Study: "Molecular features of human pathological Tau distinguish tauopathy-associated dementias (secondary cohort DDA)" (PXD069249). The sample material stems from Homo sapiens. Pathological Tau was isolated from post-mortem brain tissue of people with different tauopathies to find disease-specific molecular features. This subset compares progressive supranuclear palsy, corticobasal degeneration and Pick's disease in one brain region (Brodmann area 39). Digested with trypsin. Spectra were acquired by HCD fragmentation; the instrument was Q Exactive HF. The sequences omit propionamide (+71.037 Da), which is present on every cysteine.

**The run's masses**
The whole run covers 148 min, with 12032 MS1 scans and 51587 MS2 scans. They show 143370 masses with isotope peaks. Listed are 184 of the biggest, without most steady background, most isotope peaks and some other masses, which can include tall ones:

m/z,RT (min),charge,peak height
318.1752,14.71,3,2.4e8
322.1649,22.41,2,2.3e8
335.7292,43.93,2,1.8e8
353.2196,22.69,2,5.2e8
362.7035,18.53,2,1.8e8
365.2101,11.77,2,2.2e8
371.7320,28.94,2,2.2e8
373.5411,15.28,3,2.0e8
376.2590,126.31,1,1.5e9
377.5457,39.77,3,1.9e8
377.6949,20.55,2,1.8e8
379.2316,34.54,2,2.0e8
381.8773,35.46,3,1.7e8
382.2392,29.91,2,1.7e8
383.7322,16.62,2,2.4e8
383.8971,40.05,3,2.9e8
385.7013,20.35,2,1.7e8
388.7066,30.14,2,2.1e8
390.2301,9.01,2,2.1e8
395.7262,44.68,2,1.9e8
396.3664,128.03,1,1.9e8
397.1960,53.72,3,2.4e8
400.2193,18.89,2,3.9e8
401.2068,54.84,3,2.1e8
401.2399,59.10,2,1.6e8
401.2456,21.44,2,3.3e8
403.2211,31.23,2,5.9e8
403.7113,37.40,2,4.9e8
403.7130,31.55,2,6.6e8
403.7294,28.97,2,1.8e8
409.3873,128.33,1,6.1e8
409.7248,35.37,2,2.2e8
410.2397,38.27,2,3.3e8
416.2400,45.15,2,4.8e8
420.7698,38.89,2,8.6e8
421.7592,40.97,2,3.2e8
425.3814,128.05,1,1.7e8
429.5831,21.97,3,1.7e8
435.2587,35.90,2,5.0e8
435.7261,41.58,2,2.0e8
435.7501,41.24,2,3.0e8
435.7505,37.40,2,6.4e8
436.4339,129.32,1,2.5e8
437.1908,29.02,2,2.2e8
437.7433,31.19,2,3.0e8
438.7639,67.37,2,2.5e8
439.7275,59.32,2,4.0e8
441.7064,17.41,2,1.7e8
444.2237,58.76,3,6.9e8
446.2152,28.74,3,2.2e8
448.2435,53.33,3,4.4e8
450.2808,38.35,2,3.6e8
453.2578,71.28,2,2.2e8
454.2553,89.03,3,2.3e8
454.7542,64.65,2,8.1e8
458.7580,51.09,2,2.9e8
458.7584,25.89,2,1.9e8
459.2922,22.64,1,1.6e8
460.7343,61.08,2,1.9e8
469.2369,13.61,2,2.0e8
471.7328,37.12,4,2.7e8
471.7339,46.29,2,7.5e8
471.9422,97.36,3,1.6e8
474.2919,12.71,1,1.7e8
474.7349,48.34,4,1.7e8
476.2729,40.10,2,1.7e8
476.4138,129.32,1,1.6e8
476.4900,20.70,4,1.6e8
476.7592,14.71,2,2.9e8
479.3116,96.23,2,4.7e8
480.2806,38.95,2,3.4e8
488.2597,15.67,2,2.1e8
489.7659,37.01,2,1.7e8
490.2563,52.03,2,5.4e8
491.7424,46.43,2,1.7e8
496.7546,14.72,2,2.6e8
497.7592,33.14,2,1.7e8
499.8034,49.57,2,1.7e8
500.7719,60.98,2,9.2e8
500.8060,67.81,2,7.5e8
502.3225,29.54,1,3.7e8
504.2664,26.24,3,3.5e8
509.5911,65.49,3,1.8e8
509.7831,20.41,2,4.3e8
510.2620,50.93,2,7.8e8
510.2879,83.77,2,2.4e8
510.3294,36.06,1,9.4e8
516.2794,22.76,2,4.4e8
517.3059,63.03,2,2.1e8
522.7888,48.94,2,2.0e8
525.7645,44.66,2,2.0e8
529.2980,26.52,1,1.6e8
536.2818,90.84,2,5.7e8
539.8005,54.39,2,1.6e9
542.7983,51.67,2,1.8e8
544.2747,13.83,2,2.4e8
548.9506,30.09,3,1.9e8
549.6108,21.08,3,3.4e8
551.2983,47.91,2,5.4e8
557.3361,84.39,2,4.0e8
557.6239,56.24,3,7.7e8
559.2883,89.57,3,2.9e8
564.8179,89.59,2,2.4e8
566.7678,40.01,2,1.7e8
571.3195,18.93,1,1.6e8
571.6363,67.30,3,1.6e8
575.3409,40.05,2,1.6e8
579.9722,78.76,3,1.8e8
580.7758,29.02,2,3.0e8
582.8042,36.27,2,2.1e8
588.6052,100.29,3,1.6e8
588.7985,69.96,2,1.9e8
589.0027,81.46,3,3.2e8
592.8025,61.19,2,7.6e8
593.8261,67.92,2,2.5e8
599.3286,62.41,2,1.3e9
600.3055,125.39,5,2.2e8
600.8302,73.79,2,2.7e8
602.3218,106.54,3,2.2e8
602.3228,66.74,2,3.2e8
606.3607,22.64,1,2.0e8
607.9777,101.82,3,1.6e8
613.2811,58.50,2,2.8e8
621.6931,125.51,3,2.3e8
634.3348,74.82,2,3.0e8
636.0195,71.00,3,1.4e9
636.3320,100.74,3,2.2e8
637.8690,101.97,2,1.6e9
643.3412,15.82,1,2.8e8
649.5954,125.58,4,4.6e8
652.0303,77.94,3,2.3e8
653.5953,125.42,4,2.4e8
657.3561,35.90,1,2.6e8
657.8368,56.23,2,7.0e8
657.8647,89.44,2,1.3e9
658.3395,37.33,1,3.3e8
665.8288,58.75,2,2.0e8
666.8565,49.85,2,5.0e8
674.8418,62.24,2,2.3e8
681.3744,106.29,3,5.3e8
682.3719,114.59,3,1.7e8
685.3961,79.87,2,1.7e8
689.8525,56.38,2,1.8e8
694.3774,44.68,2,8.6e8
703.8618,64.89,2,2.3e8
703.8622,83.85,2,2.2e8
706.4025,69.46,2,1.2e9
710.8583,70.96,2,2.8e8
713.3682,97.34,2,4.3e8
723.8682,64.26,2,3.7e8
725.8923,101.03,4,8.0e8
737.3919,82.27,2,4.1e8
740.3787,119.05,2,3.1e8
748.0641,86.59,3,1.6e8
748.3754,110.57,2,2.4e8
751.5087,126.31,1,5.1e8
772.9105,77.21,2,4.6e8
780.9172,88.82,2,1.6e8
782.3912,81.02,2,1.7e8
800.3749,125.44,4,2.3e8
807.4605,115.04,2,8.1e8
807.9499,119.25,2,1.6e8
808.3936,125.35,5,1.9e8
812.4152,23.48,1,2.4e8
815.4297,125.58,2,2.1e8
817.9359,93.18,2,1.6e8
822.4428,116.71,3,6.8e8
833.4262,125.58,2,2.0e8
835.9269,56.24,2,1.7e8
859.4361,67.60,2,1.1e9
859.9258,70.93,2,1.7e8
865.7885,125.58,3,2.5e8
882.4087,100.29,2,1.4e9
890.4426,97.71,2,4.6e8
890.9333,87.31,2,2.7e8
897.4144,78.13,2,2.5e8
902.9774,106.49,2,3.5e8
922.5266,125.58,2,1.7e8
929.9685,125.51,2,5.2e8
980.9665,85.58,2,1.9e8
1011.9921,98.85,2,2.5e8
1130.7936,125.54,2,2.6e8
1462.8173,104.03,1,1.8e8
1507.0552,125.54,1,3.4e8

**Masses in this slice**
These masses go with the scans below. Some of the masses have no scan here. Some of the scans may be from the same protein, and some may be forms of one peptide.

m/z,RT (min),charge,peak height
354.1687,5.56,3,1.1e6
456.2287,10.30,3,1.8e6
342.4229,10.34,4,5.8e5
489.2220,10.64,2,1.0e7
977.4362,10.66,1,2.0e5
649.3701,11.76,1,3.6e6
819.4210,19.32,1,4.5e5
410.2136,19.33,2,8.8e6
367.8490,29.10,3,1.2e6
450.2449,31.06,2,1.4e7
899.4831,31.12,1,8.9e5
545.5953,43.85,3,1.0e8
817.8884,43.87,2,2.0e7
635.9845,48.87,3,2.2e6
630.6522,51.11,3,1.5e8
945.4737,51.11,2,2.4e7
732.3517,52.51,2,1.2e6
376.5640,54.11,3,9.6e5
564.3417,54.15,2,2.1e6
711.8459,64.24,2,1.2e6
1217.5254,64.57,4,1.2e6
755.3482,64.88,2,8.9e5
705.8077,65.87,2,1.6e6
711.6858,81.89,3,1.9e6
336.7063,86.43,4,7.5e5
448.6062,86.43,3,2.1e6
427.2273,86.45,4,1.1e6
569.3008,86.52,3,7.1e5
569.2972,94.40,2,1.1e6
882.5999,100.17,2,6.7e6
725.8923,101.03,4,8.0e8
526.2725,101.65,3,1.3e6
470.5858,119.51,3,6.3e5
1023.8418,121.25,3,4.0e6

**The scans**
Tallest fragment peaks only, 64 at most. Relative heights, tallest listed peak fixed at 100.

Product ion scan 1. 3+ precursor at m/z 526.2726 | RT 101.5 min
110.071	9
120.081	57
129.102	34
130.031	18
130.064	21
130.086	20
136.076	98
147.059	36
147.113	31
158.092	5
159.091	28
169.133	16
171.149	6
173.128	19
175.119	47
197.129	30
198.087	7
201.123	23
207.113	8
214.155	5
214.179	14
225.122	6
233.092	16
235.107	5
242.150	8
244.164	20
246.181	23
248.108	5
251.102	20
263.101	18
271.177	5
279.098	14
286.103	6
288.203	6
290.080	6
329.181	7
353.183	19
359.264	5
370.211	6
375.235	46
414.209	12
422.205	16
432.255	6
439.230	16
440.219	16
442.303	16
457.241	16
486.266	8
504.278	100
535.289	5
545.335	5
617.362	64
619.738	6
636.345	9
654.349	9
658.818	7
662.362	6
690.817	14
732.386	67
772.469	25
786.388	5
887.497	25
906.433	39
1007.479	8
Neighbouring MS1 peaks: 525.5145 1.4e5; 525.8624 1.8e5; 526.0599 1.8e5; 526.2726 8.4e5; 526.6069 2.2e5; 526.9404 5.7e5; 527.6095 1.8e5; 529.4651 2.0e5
Peptide: QLQSLTCDLESLR [very high, 99%]
Peak annotations:
504.278 y4
732.386 y6
617.362 y5
175.119 y1
375.235 y3
906.433 y7
353.183 b3-NH3
440.219 b4-NH3
457.241 b4
439.230 b4-H2O
654.349 b6-NH3
1007.479 y8
242.150 b2
486.266 y4-H2O
329.181 LQS internal
288.203 y2
370.211 b3
225.122 b2-NH3
158.092 y1-NH3
214.155 a2
271.177 y2-NH3

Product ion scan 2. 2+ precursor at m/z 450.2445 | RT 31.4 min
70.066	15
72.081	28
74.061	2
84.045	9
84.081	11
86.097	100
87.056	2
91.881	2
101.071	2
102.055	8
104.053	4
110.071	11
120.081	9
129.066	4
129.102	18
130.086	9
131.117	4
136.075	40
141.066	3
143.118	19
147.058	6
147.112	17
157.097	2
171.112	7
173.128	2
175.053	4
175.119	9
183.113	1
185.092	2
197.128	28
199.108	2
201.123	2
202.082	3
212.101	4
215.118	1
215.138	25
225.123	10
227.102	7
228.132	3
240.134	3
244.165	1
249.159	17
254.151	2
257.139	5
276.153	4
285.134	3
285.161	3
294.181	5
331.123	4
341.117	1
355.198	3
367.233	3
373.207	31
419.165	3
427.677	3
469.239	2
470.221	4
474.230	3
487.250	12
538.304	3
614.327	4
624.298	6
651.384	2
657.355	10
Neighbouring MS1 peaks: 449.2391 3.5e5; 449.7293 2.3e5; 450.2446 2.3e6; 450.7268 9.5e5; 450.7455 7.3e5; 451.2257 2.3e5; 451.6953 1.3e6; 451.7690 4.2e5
Peptide: ELGLNPEK [very high, 99%]
Peak annotations:
86.097 Imm-L/I
373.207 y3
215.138 a2
143.118 LG-CO internal
129.102 y1-H2O
147.112 y1
70.066 Imm-P
487.250 y4
84.081 Imm-K-NH3
657.355 y6
225.123 b2-H2O
130.086 y1-NH3
84.045 Imm-E-H2O
102.055 a1
171.112 LG internal
227.102 PE internal
470.221 y4-NH3
212.101 NP internal
276.153 y2
228.132 LN internal
355.198 y3-H2O
199.108 PE-CO internal
87.056 Imm-N
469.239 y4-H2O

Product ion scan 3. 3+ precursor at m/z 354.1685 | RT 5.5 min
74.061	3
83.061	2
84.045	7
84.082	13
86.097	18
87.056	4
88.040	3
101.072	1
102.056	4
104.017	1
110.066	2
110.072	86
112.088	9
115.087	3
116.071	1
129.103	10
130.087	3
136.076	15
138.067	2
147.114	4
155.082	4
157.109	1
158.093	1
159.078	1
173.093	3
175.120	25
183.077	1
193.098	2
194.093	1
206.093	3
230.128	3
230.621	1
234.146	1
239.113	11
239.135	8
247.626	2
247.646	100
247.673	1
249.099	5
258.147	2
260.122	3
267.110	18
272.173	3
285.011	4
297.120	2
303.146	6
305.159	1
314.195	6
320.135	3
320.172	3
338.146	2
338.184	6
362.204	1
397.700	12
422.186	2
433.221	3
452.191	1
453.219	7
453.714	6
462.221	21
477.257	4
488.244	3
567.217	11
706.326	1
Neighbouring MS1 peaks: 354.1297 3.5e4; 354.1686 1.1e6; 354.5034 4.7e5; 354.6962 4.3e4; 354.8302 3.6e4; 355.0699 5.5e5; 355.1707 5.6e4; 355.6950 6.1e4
Peptide: HEANDYRR [very high, 99%]
Peak annotations:
247.646 y3(2+)
110.072 Imm-H
175.120 y1
462.221 y7(2+)
267.110 b2
136.076 Imm-Y
397.700 y6(2+)
239.113 a2
567.217 b5
112.088 Imm-R-NH3
239.135 y3-NH3(2+)
453.219 y7-H2O(2+)
84.045 Imm-E-H2O
314.195 y2-NH3
249.099 b2-H2O
477.257 y3-NH3
102.056 Imm-E
87.056 Imm-N
320.135 b3-H2O
88.040 Imm-D
320.172 YR internal
338.146 b3
452.191 b4
157.109 y1-H2O
158.093 y1-NH3
305.159 y4(2+)
706.326 y5-NH3

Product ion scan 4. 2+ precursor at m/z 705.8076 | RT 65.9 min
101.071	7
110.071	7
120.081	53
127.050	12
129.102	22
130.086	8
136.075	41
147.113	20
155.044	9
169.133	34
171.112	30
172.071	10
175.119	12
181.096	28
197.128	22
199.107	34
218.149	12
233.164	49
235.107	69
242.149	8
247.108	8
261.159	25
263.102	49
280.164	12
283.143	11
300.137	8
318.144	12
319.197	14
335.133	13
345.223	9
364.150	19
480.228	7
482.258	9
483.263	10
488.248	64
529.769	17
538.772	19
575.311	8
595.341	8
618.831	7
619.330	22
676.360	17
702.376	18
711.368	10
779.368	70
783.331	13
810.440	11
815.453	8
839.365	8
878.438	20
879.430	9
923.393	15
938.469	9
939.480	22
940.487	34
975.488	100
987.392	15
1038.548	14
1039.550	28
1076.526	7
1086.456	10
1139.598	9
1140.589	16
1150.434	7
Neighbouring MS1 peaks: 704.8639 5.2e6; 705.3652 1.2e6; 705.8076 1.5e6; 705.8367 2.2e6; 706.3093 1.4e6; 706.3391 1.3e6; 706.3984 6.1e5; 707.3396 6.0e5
Peptide: LFYGM(ox)SSEMAMK [high, 90%]
Peak annotations:
120.081 Imm-F
233.164 a2
136.075 Imm-Y
261.159 b2
129.102 y1-H2O
147.113 y1
987.392 y9
923.393 y9-CH4SO
783.331 y7
1086.456 y10-CH4SO
130.086 y1-NH3
480.228 y4

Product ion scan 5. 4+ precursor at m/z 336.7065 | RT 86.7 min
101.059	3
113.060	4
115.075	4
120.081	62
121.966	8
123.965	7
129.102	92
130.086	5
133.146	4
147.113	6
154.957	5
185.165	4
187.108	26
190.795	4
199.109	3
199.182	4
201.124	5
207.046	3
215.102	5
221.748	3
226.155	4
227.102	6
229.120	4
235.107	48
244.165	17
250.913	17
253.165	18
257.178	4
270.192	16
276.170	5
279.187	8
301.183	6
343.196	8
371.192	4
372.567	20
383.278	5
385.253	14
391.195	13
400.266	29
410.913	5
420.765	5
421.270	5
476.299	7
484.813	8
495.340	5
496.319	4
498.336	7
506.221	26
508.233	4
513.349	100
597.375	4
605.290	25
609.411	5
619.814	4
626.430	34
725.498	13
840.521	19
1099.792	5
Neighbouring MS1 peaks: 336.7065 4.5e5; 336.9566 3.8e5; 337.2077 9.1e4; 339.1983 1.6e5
Peptide: LDFKDVLLRPK [very high, 99%]
Peak annotations:
513.349 y4
129.102 y1-H2O
120.081 Imm-F
626.430 y5
400.266 y3
187.108 DV-CO internal
506.221 DFKD internal
372.567 y9(3+)
840.521 y7
244.165 y2
270.192 LR internal
725.498 y6
391.195 DFK internal
484.813 y8(2+)
343.196 KDV internal
476.299 y8-NH3(2+)
147.113 y1
410.913 y10(3+)
421.270 y7(2+) iso1
130.086 y1-NH3
495.340 y4-H2O
609.411 y5-NH3
420.765 y7(2+)
201.124 a2
215.102 DV internal
276.170 FK internal
496.319 y4-NH3
257.178 y4(2+)
226.155 y2-H2O
229.120 b2

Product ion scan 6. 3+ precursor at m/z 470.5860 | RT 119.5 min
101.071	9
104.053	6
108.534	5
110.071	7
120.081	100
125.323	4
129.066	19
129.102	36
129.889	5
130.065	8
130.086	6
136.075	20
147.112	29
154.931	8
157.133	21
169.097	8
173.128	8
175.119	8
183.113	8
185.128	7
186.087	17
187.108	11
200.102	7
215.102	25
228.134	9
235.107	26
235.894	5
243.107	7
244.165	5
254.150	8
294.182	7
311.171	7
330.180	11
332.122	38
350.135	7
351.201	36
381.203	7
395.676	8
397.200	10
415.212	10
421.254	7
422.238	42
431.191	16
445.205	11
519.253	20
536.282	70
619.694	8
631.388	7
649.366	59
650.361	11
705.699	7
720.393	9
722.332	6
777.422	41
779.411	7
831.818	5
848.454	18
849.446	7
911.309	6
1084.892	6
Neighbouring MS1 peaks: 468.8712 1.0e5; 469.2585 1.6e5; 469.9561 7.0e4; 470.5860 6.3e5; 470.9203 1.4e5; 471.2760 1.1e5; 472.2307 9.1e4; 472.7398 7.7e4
Peptide: VDFSLAGALNAGFK [very high, 99%]
Peak annotations:
120.081 Imm-F
536.282 y5
649.366 y6
422.238 y4
777.422 y8
332.122 DFS-H2O internal
129.102 y1-H2O
351.201 y3
147.112 y1
235.107 FS internal
215.102 b2
157.133 LA-CO internal
519.253 y5-NH3
129.066 AG internal
848.454 y9
186.087 NA internal
431.191 b4-H2O
187.108 a2
101.071 AG-CO internal
228.134 LN internal
720.393 y7
200.102 AGA internal
243.107 NAG internal
185.128 LA internal
294.182 y2
350.135 DFS internal
130.086 y1-NH3

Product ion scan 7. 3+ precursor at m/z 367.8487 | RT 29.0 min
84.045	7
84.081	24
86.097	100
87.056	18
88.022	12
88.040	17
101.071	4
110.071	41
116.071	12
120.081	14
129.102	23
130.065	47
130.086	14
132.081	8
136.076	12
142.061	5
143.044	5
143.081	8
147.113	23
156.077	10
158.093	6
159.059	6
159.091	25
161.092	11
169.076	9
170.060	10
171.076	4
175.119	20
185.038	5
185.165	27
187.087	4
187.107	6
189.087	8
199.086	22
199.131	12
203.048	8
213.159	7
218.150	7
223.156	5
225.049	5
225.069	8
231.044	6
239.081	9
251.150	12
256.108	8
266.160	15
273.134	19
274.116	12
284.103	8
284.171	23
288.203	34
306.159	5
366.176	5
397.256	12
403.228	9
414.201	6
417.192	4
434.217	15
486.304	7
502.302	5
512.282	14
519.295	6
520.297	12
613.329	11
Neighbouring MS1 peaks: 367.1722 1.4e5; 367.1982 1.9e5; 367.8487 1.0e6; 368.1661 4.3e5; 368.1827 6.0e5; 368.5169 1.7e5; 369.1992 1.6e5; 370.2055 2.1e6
Peptide: NWSTTDIHK [very high, 99%]
Peak annotations:
86.097 Imm-L/I
110.071 Imm-H
159.091 Imm-W
84.081 Imm-K-NH3
147.113 y1
129.102 y1-H2O
284.171 y2
273.134 a2
87.056 a1
88.040 Imm-D
266.160 y2-H2O
512.282 y4
130.086 y1-NH3
199.131 y3(2+)
397.256 y3
613.329 y5
284.103 b2-NH3
366.176 DIH internal

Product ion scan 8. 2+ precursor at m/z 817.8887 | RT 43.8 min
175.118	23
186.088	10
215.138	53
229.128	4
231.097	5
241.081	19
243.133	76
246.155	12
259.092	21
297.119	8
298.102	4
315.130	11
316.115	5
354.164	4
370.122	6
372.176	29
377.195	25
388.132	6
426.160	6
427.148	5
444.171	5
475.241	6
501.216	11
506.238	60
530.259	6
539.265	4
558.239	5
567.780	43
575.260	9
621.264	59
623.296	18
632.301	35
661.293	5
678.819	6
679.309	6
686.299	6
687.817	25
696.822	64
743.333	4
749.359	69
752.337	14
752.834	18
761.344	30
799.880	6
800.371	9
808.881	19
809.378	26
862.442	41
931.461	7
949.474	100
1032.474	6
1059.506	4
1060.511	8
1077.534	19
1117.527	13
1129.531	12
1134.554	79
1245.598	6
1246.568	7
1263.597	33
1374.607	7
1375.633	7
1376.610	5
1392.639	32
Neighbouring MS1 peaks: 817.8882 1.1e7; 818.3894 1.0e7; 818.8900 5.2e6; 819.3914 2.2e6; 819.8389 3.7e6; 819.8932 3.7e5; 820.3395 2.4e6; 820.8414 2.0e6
Peptide: LEEEGQSLKDEMAR [very high, 99%]
Peak annotations:
949.474 y8
1134.554 y10
243.133 b2
749.359 y6
696.822 y12(2+)
506.238 y4
621.264 y5
215.138 a2
567.780 y10(2+)
862.442 y7
632.301 y11(2+)
1263.597 y11
1392.639 y12
761.344 y13(2+)
372.176 b3
809.378 p-NH3(2+)
687.817 y12-H2O(2+)
377.195 y3
175.118 y1
259.092 EE internal
808.881 p-H2O(2+)
1077.534 y9
241.081 EE-H2O internal
623.296 y11-H2O(2+)
752.834 y13-NH3(2+)
752.337 y13-H2O(2+)
1117.527 y10-NH3
1129.531 b10
246.155 y2
501.216 b4
315.130 EGQ internal
186.088 GQ internal
1060.511 y9-NH3
297.119 EGQ-H2O internal
931.461 y8-H2O
1246.568 y11-NH3
370.122 EEE-H2O internal
388.132 EEE internal
475.241 y8(2+)
530.259 y9-H2O(2+)
686.299 b6
444.171 EEGQ internal
558.239 b5
231.097 EE-CO internal
316.115 EEG internal
229.128 y2-NH3
298.102 EEG-H2O internal
539.265 y9(2+)
354.164 b3-H2O

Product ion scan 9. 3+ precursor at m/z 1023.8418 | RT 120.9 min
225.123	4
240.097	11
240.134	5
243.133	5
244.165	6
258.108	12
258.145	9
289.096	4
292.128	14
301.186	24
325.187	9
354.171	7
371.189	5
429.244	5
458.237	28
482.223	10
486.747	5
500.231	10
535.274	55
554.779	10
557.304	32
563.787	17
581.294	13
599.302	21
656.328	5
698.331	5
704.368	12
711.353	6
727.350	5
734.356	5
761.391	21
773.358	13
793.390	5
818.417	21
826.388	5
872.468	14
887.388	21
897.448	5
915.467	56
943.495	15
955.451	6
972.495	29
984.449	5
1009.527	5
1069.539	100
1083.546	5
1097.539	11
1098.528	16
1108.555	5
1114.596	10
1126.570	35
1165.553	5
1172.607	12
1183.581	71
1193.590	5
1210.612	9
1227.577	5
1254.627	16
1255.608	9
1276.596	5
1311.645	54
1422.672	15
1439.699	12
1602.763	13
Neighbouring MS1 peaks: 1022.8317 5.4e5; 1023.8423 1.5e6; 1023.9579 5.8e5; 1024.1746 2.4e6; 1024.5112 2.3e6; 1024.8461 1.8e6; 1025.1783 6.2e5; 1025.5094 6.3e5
Peptide: ELEQVCNPIISGLYQGAGGPGPGGFGAQGPK [very high, 99%]
Peak annotations:
1069.539 y12
1183.581 y14
915.467 y10
535.274 y12(2+)
1311.645 y16
1126.570 y13
557.304 y6
972.495 y11
458.237 y10(2+)
301.186 y3
599.302 b5
887.388 b7
761.391 y8
818.417 y9
563.787 y13(2+)
1254.627 y15
1422.672 y17-NH3
292.128 YQ internal
773.358 b6
581.294 b5-H2O
1602.763 y18
704.368 y7
258.108 EQ internal
1439.699 y17
240.097 EQ-H2O internal
1097.539 b9
482.223 b4-H2O
500.231 b4
325.187 NPI internal
1210.612 b10
258.145 ISG internal
354.171 b3-H2O
244.165 y2
955.451 y11-NH3
1083.546 y24-NH3(2+)
371.189 LEQ internal
243.133 b2
984.449 b8
486.747 y11(2+)
429.244 y4
240.134 ISG-H2O internal
656.328 y16(2+)
1193.590 b10-NH3
289.096 CN internal
225.123 b2-H2O

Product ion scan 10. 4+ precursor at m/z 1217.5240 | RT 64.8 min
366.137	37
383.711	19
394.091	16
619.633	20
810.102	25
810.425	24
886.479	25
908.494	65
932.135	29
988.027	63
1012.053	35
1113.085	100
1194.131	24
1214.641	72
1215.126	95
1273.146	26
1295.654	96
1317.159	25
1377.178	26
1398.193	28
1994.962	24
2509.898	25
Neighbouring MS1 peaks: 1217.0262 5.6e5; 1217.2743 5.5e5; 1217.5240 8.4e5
Peptide: unidentified

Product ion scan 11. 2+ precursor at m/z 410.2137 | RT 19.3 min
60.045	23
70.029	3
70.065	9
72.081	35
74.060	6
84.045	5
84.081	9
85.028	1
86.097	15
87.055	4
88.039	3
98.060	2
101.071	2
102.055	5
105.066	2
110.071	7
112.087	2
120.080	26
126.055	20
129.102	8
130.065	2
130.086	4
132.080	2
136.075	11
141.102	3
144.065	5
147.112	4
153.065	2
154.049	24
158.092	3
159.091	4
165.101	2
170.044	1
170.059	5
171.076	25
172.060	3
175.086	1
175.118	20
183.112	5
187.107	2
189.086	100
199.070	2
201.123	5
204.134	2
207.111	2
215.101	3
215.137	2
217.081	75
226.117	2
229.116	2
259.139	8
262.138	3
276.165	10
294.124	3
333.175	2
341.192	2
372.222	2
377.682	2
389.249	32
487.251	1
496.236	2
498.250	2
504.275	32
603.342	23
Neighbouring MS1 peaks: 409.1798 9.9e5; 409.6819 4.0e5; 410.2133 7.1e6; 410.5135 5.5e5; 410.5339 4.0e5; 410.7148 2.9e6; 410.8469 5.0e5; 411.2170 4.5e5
Peptide: SEVDLTR [very high, 99%]
Peak annotations:
189.086 a2
217.081 b2
72.081 Imm-V
504.275 y4
389.249 y3
60.045 a1
603.342 y5
175.118 y1
86.097 Imm-L/I
276.165 y2
259.139 y2-NH3
74.060 Imm-T
102.055 Imm-E
84.045 Imm-E-H2O
201.123 EV-CO internal
88.039 Imm-D
158.092 y1-NH3
215.101 VD internal
112.087 Imm-R-NH3
187.107 VD-CO internal
199.070 b2-H2O
372.222 y3-NH3
229.116 EV internal
215.137 LT internal
487.251 y4-NH3

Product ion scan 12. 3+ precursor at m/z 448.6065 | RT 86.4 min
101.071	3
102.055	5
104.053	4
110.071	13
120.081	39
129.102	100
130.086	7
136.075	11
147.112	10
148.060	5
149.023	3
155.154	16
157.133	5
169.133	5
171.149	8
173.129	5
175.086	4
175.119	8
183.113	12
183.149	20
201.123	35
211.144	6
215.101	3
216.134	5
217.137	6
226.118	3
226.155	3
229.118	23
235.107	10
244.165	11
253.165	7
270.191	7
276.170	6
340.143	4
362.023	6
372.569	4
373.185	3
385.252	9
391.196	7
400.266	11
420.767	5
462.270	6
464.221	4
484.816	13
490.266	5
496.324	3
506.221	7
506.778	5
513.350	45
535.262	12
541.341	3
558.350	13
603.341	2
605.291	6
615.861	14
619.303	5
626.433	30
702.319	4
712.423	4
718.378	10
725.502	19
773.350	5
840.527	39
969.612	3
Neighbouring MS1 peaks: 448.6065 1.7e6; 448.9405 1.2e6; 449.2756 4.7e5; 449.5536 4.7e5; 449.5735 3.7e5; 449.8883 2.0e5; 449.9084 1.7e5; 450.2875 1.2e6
The same neutral mass as scan 5, in a different charge state and at about the same time. Shared peaks include that scan's y3, y4, y5, y6, y7, y7(2+), y8(2+) and y9(3+).
Peptide: LDFKDVLLRPK [very high, 99%]
Peak annotations:
129.102 y1-H2O
513.350 y4
120.081 Imm-F
840.527 y7
201.123 a2
626.433 y5
229.118 b2
725.502 y6
615.861 y10(2+)
484.816 y8(2+)
558.350 y9(2+)
244.165 y2
400.266 y3
147.112 y1
718.378 b6
391.196 DFK internal
506.221 DFKD internal
130.086 y1-NH3
270.191 LR internal
276.170 FK internal
490.266 FKDV internal
619.303 b5
420.767 y7(2+)
372.569 y9(3+)
496.324 y4-NH3
215.101 DV internal
226.155 y2-H2O

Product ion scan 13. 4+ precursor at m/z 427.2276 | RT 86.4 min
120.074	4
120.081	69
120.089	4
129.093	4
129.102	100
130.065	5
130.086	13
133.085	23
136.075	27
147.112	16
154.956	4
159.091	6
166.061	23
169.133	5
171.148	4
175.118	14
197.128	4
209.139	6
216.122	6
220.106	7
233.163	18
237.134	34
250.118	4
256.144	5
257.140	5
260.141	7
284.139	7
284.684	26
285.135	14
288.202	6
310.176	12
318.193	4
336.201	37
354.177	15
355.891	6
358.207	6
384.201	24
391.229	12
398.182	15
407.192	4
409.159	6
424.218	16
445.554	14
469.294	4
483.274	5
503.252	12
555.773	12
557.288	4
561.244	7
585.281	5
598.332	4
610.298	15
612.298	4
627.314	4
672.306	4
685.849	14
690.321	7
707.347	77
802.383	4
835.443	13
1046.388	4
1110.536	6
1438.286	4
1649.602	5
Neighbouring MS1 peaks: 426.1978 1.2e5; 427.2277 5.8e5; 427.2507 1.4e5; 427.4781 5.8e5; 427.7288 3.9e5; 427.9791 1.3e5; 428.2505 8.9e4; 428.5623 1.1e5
Peptide: VVHFLGSMKPWNYK [very high, 99%]
Peak annotations:
129.102 y1-H2O
707.347 y5
120.081 Imm-F
336.201 b3
237.134 VH internal
136.075 Imm-Y
384.201 VHF internal
147.112 y1
424.218 y3
610.298 y4
354.177 y5(2+)
398.182 PWN internal
685.849 y11(2+)
285.135 HF internal
130.086 y1-NH3
835.443 y6
555.773 y9(2+)
310.176 y2
503.252 y12(3+)
260.141 MK internal
561.244 PWNY internal
690.321 y5-NH3
284.139 PW internal
159.091 Imm-W
1110.536 y9
209.139 VH-CO internal
257.140 HF-CO internal
256.144 PW-CO internal
483.274 b4
318.193 b3-H2O
171.148 a2
407.192 y3-NH3

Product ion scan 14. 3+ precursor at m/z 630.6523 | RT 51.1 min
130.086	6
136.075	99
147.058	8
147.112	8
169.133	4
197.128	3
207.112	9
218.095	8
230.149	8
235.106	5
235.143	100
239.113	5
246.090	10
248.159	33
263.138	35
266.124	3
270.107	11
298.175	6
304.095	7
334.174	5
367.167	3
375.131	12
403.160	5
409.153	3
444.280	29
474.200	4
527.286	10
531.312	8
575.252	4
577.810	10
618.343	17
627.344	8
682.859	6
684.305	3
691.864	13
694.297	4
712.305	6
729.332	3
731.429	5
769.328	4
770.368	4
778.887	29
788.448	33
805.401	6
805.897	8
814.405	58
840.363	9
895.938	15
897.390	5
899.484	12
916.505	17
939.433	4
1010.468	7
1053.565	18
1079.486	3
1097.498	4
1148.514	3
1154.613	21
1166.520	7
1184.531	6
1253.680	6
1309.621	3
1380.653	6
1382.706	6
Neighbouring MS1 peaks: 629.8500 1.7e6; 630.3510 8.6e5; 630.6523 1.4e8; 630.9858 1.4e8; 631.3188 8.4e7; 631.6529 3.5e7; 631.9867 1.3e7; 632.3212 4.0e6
Peptide: VYACEVTHQGLSSPVTK [very high, 99%]
Peak annotations:
235.143 a2
136.075 Imm-Y
814.405 y15(2+)
263.138 b2
248.159 y2
788.448 y8
444.280 y4
778.887 y14(2+)
1154.613 y11
1053.565 y10
916.505 y9
618.343 y6
895.938 y16(2+)
691.864 y13(2+)
375.131 ACE internal
899.484 y9-NH3
527.286 y10(2+)
577.810 y11(2+)
246.090 AC internal
207.112 YA-CO internal
147.112 y1
218.095 AC-CO internal
531.312 y5
230.149 y2-H2O
805.897 y15-NH3(2+)
627.344 y12(2+)
304.095 CE internal
1253.680 y12
682.859 y13-H2O(2+)
298.175 PVT internal
805.401 y15-H2O(2+)
130.086 y1-NH3
334.174 b3
403.160 CEV internal
235.106 YA internal
239.113 TH internal
731.429 y7
169.133 PV-CO internal
770.368 y14-NH3(2+)
474.200 ACEV internal
197.128 PV internal
266.124 HQ internal
409.153 YAC internal

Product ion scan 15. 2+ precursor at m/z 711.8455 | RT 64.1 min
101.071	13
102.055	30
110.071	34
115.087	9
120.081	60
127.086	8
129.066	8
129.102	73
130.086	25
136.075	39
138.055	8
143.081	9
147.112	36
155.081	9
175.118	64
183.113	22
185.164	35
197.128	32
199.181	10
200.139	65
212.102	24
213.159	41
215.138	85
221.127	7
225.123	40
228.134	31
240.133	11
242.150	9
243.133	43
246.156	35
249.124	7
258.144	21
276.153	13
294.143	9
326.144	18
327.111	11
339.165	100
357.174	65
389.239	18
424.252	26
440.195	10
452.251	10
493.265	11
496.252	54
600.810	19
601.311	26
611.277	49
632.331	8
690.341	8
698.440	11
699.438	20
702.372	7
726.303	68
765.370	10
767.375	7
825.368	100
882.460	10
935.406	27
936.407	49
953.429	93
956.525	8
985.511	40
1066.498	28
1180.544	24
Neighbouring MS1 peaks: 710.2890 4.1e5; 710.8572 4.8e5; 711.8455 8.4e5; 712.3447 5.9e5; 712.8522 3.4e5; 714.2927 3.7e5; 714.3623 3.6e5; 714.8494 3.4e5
Peptide: ELNIQVDDSYAR [very high, 99%]
Peak annotations:
825.368 y7
339.165 b3-H2O
953.429 y8
215.138 a2
726.303 y6
357.174 b3
200.139 LN-CO internal
175.118 y1
496.252 y4
611.277 y5
936.407 y8-NH3
243.133 b2
225.123 b2-H2O
136.075 Imm-Y
246.156 y2
228.134 LN internal
102.055 a1
1066.498 y9
935.406 y8-H2O
1180.544 y10
101.071 Imm-Q
452.251 b4-H2O
242.150 IQ internal

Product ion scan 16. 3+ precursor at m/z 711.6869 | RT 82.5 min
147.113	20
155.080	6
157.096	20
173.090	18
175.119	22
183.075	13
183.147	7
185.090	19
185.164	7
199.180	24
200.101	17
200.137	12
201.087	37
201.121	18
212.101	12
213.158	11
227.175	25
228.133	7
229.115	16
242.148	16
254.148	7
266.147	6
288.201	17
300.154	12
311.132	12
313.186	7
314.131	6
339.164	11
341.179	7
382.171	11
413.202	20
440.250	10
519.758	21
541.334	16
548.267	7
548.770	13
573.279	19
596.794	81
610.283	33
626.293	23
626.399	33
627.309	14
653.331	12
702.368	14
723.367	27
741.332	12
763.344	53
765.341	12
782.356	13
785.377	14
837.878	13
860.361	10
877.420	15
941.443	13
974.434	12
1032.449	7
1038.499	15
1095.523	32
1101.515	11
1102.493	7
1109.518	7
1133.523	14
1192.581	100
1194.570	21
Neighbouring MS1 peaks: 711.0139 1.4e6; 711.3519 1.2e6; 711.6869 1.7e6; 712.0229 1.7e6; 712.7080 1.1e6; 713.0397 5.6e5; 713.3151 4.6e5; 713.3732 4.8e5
Peptide: AEAQQVEALPGPSLDQWHR picked at isotope +1 [high, 85%]
Peak annotations:
1192.581 y10
596.794 y10(2+)
201.087 b2
610.283 b6-NH3
1095.523 y9
175.119 y1
519.758 y8(2+)
413.202 PSLD internal
173.090 a2
1038.499 y8
627.309 b6
183.075 b2-H2O
548.770 y9(2+) iso1
941.443 y7
653.331 y11(2+)
300.154 VEA internal
741.332 y5
339.164 PGPS internal
382.171 b4-H2O
548.267 y9(2+)

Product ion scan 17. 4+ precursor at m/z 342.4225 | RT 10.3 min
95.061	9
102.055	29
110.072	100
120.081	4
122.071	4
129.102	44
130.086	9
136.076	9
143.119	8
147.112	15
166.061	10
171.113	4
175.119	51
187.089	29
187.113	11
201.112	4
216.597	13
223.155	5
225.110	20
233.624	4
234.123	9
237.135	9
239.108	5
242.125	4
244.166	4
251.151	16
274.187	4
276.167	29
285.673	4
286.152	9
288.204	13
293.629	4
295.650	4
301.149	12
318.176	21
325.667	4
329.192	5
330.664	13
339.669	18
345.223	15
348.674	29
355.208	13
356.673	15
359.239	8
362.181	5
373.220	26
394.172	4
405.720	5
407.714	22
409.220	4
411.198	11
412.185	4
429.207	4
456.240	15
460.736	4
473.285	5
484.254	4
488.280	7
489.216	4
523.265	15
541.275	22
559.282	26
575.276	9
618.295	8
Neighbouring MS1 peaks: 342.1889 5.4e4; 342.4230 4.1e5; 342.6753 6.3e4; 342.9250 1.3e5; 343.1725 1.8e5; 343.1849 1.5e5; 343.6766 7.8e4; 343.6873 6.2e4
Peptide: KGDQELHGEPTR [very high, 99%]
Peak annotations:
110.072 Imm-H
175.119 y1
276.167 y2
102.055 Imm-E
348.674 y6(2+)
559.282 y5
373.220 y3
541.275 y5-H2O
339.669 y6-H2O(2+)
251.151 LH internal
355.208 y3-H2O
301.149 b3
187.113 y3(2+)
411.198 b4-H2O
223.155 LH-CO internal
412.185 b4-NH3
489.216 b9-NH3(2+)
460.736 y8-H2O(2+)
484.254 y4-H2O
429.207 b4

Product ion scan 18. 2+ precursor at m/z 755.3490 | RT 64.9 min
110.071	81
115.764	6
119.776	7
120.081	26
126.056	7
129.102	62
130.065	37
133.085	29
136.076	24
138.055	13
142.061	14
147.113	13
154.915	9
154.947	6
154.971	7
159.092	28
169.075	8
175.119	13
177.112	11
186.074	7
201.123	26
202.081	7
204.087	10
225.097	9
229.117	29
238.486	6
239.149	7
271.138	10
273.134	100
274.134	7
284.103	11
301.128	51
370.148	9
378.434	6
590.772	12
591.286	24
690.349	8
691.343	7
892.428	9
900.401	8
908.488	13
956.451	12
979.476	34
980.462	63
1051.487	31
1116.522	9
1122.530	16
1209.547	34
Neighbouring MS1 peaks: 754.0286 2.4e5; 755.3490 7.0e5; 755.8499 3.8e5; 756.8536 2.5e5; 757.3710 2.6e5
Peptide: NWSAAGNAFCQAAK [high, 90%]
Peak annotations:
273.134 a2
980.462 y9
129.102 y1-H2O
301.128 b2
1209.547 y12
1051.487 y10
159.092 Imm-W
120.081 Imm-F
201.123 y2-NH3
591.286 y5
1122.530 y11
147.113 y1
284.103 b2-NH3
271.138 QAA internal
370.148 b3-H2O

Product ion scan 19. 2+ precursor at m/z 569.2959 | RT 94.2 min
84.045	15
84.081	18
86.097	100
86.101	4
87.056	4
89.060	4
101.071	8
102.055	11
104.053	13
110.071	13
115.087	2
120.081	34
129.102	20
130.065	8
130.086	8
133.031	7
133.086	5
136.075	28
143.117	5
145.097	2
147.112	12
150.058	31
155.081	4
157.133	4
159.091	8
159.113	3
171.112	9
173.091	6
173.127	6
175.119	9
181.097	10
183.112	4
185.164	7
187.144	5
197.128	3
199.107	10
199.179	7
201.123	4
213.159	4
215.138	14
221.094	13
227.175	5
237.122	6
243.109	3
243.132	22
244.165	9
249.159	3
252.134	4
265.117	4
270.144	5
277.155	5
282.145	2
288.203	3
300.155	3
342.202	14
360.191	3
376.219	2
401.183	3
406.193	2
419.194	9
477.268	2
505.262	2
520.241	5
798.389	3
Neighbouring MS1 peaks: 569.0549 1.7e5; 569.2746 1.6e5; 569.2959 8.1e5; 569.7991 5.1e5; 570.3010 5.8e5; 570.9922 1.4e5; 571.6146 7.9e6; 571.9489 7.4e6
Peptide: IEVLYTPTAM [very high, 99%]
Peak annotations:
86.097 Imm-L/I
150.058 y1
136.075 Imm-Y
243.132 b2
84.045 Imm-E-H2O
342.202 b3
215.138 a2
221.094 y2
104.053 Imm-M
102.055 Imm-E
181.097 TP-H2O internal
199.107 TP internal
171.112 TP-CO internal
419.194 y4
185.164 VL-CO internal
173.091 TA internal
237.122 YT-CO internal
520.241 y5
270.144 PTA internal
277.155 LY internal
265.117 YT internal
252.134 PTA-H2O internal
155.081 TA-H2O internal
213.159 VL internal
300.155 TPT internal
249.159 LY-CO internal
401.183 y4-H2O
505.262 EVLY internal
477.268 VLYT internal
282.145 TPT-H2O internal
376.219 VLY internal
145.097 TA-CO internal

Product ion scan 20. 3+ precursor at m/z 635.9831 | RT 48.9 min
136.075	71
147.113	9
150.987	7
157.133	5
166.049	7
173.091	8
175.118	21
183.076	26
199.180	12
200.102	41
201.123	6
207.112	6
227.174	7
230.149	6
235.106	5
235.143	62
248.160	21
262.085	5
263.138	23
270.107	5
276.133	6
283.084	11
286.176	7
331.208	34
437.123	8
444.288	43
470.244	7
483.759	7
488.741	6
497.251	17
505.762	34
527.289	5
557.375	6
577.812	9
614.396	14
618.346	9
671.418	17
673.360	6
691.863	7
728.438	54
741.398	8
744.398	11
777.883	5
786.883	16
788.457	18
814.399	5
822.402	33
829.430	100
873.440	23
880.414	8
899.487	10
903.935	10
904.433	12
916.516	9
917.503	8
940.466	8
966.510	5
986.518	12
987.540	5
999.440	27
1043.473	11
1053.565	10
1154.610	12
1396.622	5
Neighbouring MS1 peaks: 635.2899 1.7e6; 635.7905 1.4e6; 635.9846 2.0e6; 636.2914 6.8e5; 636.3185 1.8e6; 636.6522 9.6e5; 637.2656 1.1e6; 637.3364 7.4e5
Peptide: none found

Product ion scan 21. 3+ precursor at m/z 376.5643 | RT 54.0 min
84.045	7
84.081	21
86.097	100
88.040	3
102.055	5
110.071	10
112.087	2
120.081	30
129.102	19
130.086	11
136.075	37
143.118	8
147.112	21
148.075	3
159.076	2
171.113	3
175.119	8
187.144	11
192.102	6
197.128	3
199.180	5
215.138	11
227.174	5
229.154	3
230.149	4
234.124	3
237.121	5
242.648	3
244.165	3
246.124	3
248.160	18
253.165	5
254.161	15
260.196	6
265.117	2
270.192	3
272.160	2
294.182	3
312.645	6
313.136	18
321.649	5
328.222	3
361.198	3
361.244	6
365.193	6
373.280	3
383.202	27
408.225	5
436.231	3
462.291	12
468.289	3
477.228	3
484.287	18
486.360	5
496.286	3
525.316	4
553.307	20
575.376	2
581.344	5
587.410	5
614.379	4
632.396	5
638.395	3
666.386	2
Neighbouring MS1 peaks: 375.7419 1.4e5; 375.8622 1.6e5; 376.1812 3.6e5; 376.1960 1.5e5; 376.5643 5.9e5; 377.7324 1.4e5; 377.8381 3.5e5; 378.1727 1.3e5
Peptide: RPELGLTLTK [very high, 99%]
Peak annotations:
86.097 Imm-L/I
383.202 b3
84.081 Imm-K-NH3
147.112 y1
553.307 b5
129.102 y1-H2O
248.160 y2
254.161 b2
462.291 y4
187.144 LT-CO internal
130.086 y1-NH3
215.138 LT internal
143.118 LG-CO internal
84.045 Imm-E-H2O
365.193 b3-H2O
361.244 y3
632.396 y6
102.055 Imm-E
525.316 a5
230.149 y2-H2O
614.379 y6-H2O
468.289 a4
496.286 b4
197.128 LT-H2O internal
638.395 a6
328.222 LTL internal
171.113 LG internal
575.376 y5
112.087 Imm-R-NH3
272.160 GLT internal
666.386 b6

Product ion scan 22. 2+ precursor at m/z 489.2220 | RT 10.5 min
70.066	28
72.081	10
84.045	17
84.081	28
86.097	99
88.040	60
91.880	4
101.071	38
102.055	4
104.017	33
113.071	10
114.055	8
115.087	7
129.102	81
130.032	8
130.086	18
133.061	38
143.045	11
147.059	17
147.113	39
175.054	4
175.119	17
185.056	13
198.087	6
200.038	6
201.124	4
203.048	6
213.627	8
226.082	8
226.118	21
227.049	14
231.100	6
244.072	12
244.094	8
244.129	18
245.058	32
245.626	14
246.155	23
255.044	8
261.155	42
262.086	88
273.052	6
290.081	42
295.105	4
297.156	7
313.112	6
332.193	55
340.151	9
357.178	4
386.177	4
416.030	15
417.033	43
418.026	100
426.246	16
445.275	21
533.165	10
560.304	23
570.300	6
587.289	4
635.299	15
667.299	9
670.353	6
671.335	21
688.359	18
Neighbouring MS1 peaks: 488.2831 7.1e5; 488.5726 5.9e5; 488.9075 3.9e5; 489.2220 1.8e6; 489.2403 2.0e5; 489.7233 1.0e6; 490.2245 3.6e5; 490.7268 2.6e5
Peptide: DCQDIANK [very high, 99%]
Peak annotations:
86.097 Imm-L/I
262.086 a2
129.102 y1-H2O
88.040 a1
332.193 y3
261.155 y2
290.081 b2
147.113 y1
101.071 Imm-Q
84.081 Imm-K-NH3
560.304 y5
445.275 y4
671.335 y6-NH3
688.359 y6
130.086 y1-NH3
244.129 y2-NH3
84.045 Imm-Q-NH3
533.165 b4
244.094 QD internal
670.353 y6-H2O
357.178 QDI internal

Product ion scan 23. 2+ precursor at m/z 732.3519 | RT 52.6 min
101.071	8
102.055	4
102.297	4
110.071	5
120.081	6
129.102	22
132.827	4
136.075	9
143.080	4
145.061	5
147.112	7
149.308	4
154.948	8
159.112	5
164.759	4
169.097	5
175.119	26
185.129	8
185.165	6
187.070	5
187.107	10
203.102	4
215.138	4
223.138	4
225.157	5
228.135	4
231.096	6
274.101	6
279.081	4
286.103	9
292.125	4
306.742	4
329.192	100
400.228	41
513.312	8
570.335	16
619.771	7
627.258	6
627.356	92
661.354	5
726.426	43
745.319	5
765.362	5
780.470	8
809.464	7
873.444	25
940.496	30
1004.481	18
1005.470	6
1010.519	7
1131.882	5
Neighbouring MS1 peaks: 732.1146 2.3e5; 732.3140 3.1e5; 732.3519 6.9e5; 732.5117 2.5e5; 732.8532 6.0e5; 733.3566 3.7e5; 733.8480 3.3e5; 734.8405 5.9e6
Peptide: VSSGEMM(ox)VGGLAPGR [high, 95%]
Peak annotations:
329.192 y3
627.356 y7
726.426 y8
400.228 y4
940.496 y10-CH4SO
175.119 y1
570.335 y6
187.107 b2
185.129 LA internal
513.312 y5
809.464 y9-CH4SO
274.101 SGE internal
159.112 a2
169.097 b2-H2O
145.061 SG internal
187.070 GE internal
279.081 MM(ox) internal
102.055 Imm-E
228.135 GGL internal

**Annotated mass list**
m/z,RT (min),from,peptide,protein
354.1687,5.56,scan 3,HEANDYRR,GFAP
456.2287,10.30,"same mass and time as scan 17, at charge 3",KGDQELHGEPTR,CADM3
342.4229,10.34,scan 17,KGDQELHGEPTR,CADM3
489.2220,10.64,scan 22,DCQDIANK,FGG
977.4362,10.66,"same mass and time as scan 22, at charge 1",DCQDIANK,FGG
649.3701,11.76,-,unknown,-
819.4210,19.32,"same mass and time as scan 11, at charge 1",SEVDLTR,GMPR2
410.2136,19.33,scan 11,SEVDLTR,GMPR2
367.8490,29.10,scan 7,NWSTTDIHK,GYG2
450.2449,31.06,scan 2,ELGLNPEK,ACAT2
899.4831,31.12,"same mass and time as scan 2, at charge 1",ELGLNPEK,ACAT2
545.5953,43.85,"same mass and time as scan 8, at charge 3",LEEEGQSLKDEMAR,GFAP
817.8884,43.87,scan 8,LEEEGQSLKDEMAR,GFAP
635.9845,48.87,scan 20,unknown,-
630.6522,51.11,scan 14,VYACEVTHQGLSSPVTK,Immunoglobulin kappa light chain (P0DOX7) (or a close relative)
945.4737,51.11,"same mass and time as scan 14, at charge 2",VYACEVTHQGLSSPVTK,Immunoglobulin kappa light chain (P0DOX7) (or a close relative)
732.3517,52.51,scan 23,VSSGEMM(ox)VGGLAPGR,GFAP
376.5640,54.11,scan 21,RPELGLTLTK,GYG2
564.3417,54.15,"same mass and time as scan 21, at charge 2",RPELGLTLTK,GYG2
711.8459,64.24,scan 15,ELNIQVDDSYAR,PLCD1
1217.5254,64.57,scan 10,unknown,-
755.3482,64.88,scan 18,NWSAAGNAFCQAAK,NAPB
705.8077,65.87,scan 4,LFYGM(ox)SSEMAMK,GMPR2
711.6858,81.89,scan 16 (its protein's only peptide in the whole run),AEAQQVEALPGPSLDQWHR picked at isotope +1,ARL6IP4 (rests on one peptide)
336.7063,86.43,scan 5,LDFKDVLLRPK,GMPR2 (or a close relative)
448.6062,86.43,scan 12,LDFKDVLLRPK,GMPR2 (or a close relative)
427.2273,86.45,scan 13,VVHFLGSMKPWNYK,GYG2
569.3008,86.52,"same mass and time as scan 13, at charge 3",VVHFLGSMKPWNYK,GYG2
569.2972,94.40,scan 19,IEVLYTPTAM,CADM3
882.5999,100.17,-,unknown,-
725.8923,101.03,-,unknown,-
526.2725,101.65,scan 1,QLQSLTCDLESLR,GFAP
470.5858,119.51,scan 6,VDFSLAGALNAGFK,GFAP
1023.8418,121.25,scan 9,ELEQVCNPIISGLYQGAGGPGPGGFGAQGPK,HSPA1A

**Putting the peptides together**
- Scans 1, 3, 6, 8 and 23: 5 peptides of Glial fibrillary acidic protein (GFAP, P14136). These scans cover residues 15-29, 50-63, 280-300 and 331-344 of its 432 residues.
- Scans 4, 5, 11 and 12: 3 peptides of GMP reductase 2 (GMPR2, Q9P2T1). These scans cover residues 10-20, 28-34 and 265-276 of its 348 residues. 1 of the peptides could also come from a close relative.
- Scans 7, 13 and 21: 3 peptides of Glycogenin-2 (GYG2, O15488). These scans cover residues 110-119, 206-214 and 243-256 of its 501 residues.
- Scans 17 and 19: 2 peptides of Cell adhesion molecule 3 (CADM3, Q8N126). These scans cover residues 167-178 and 227-236 of its 398 residues.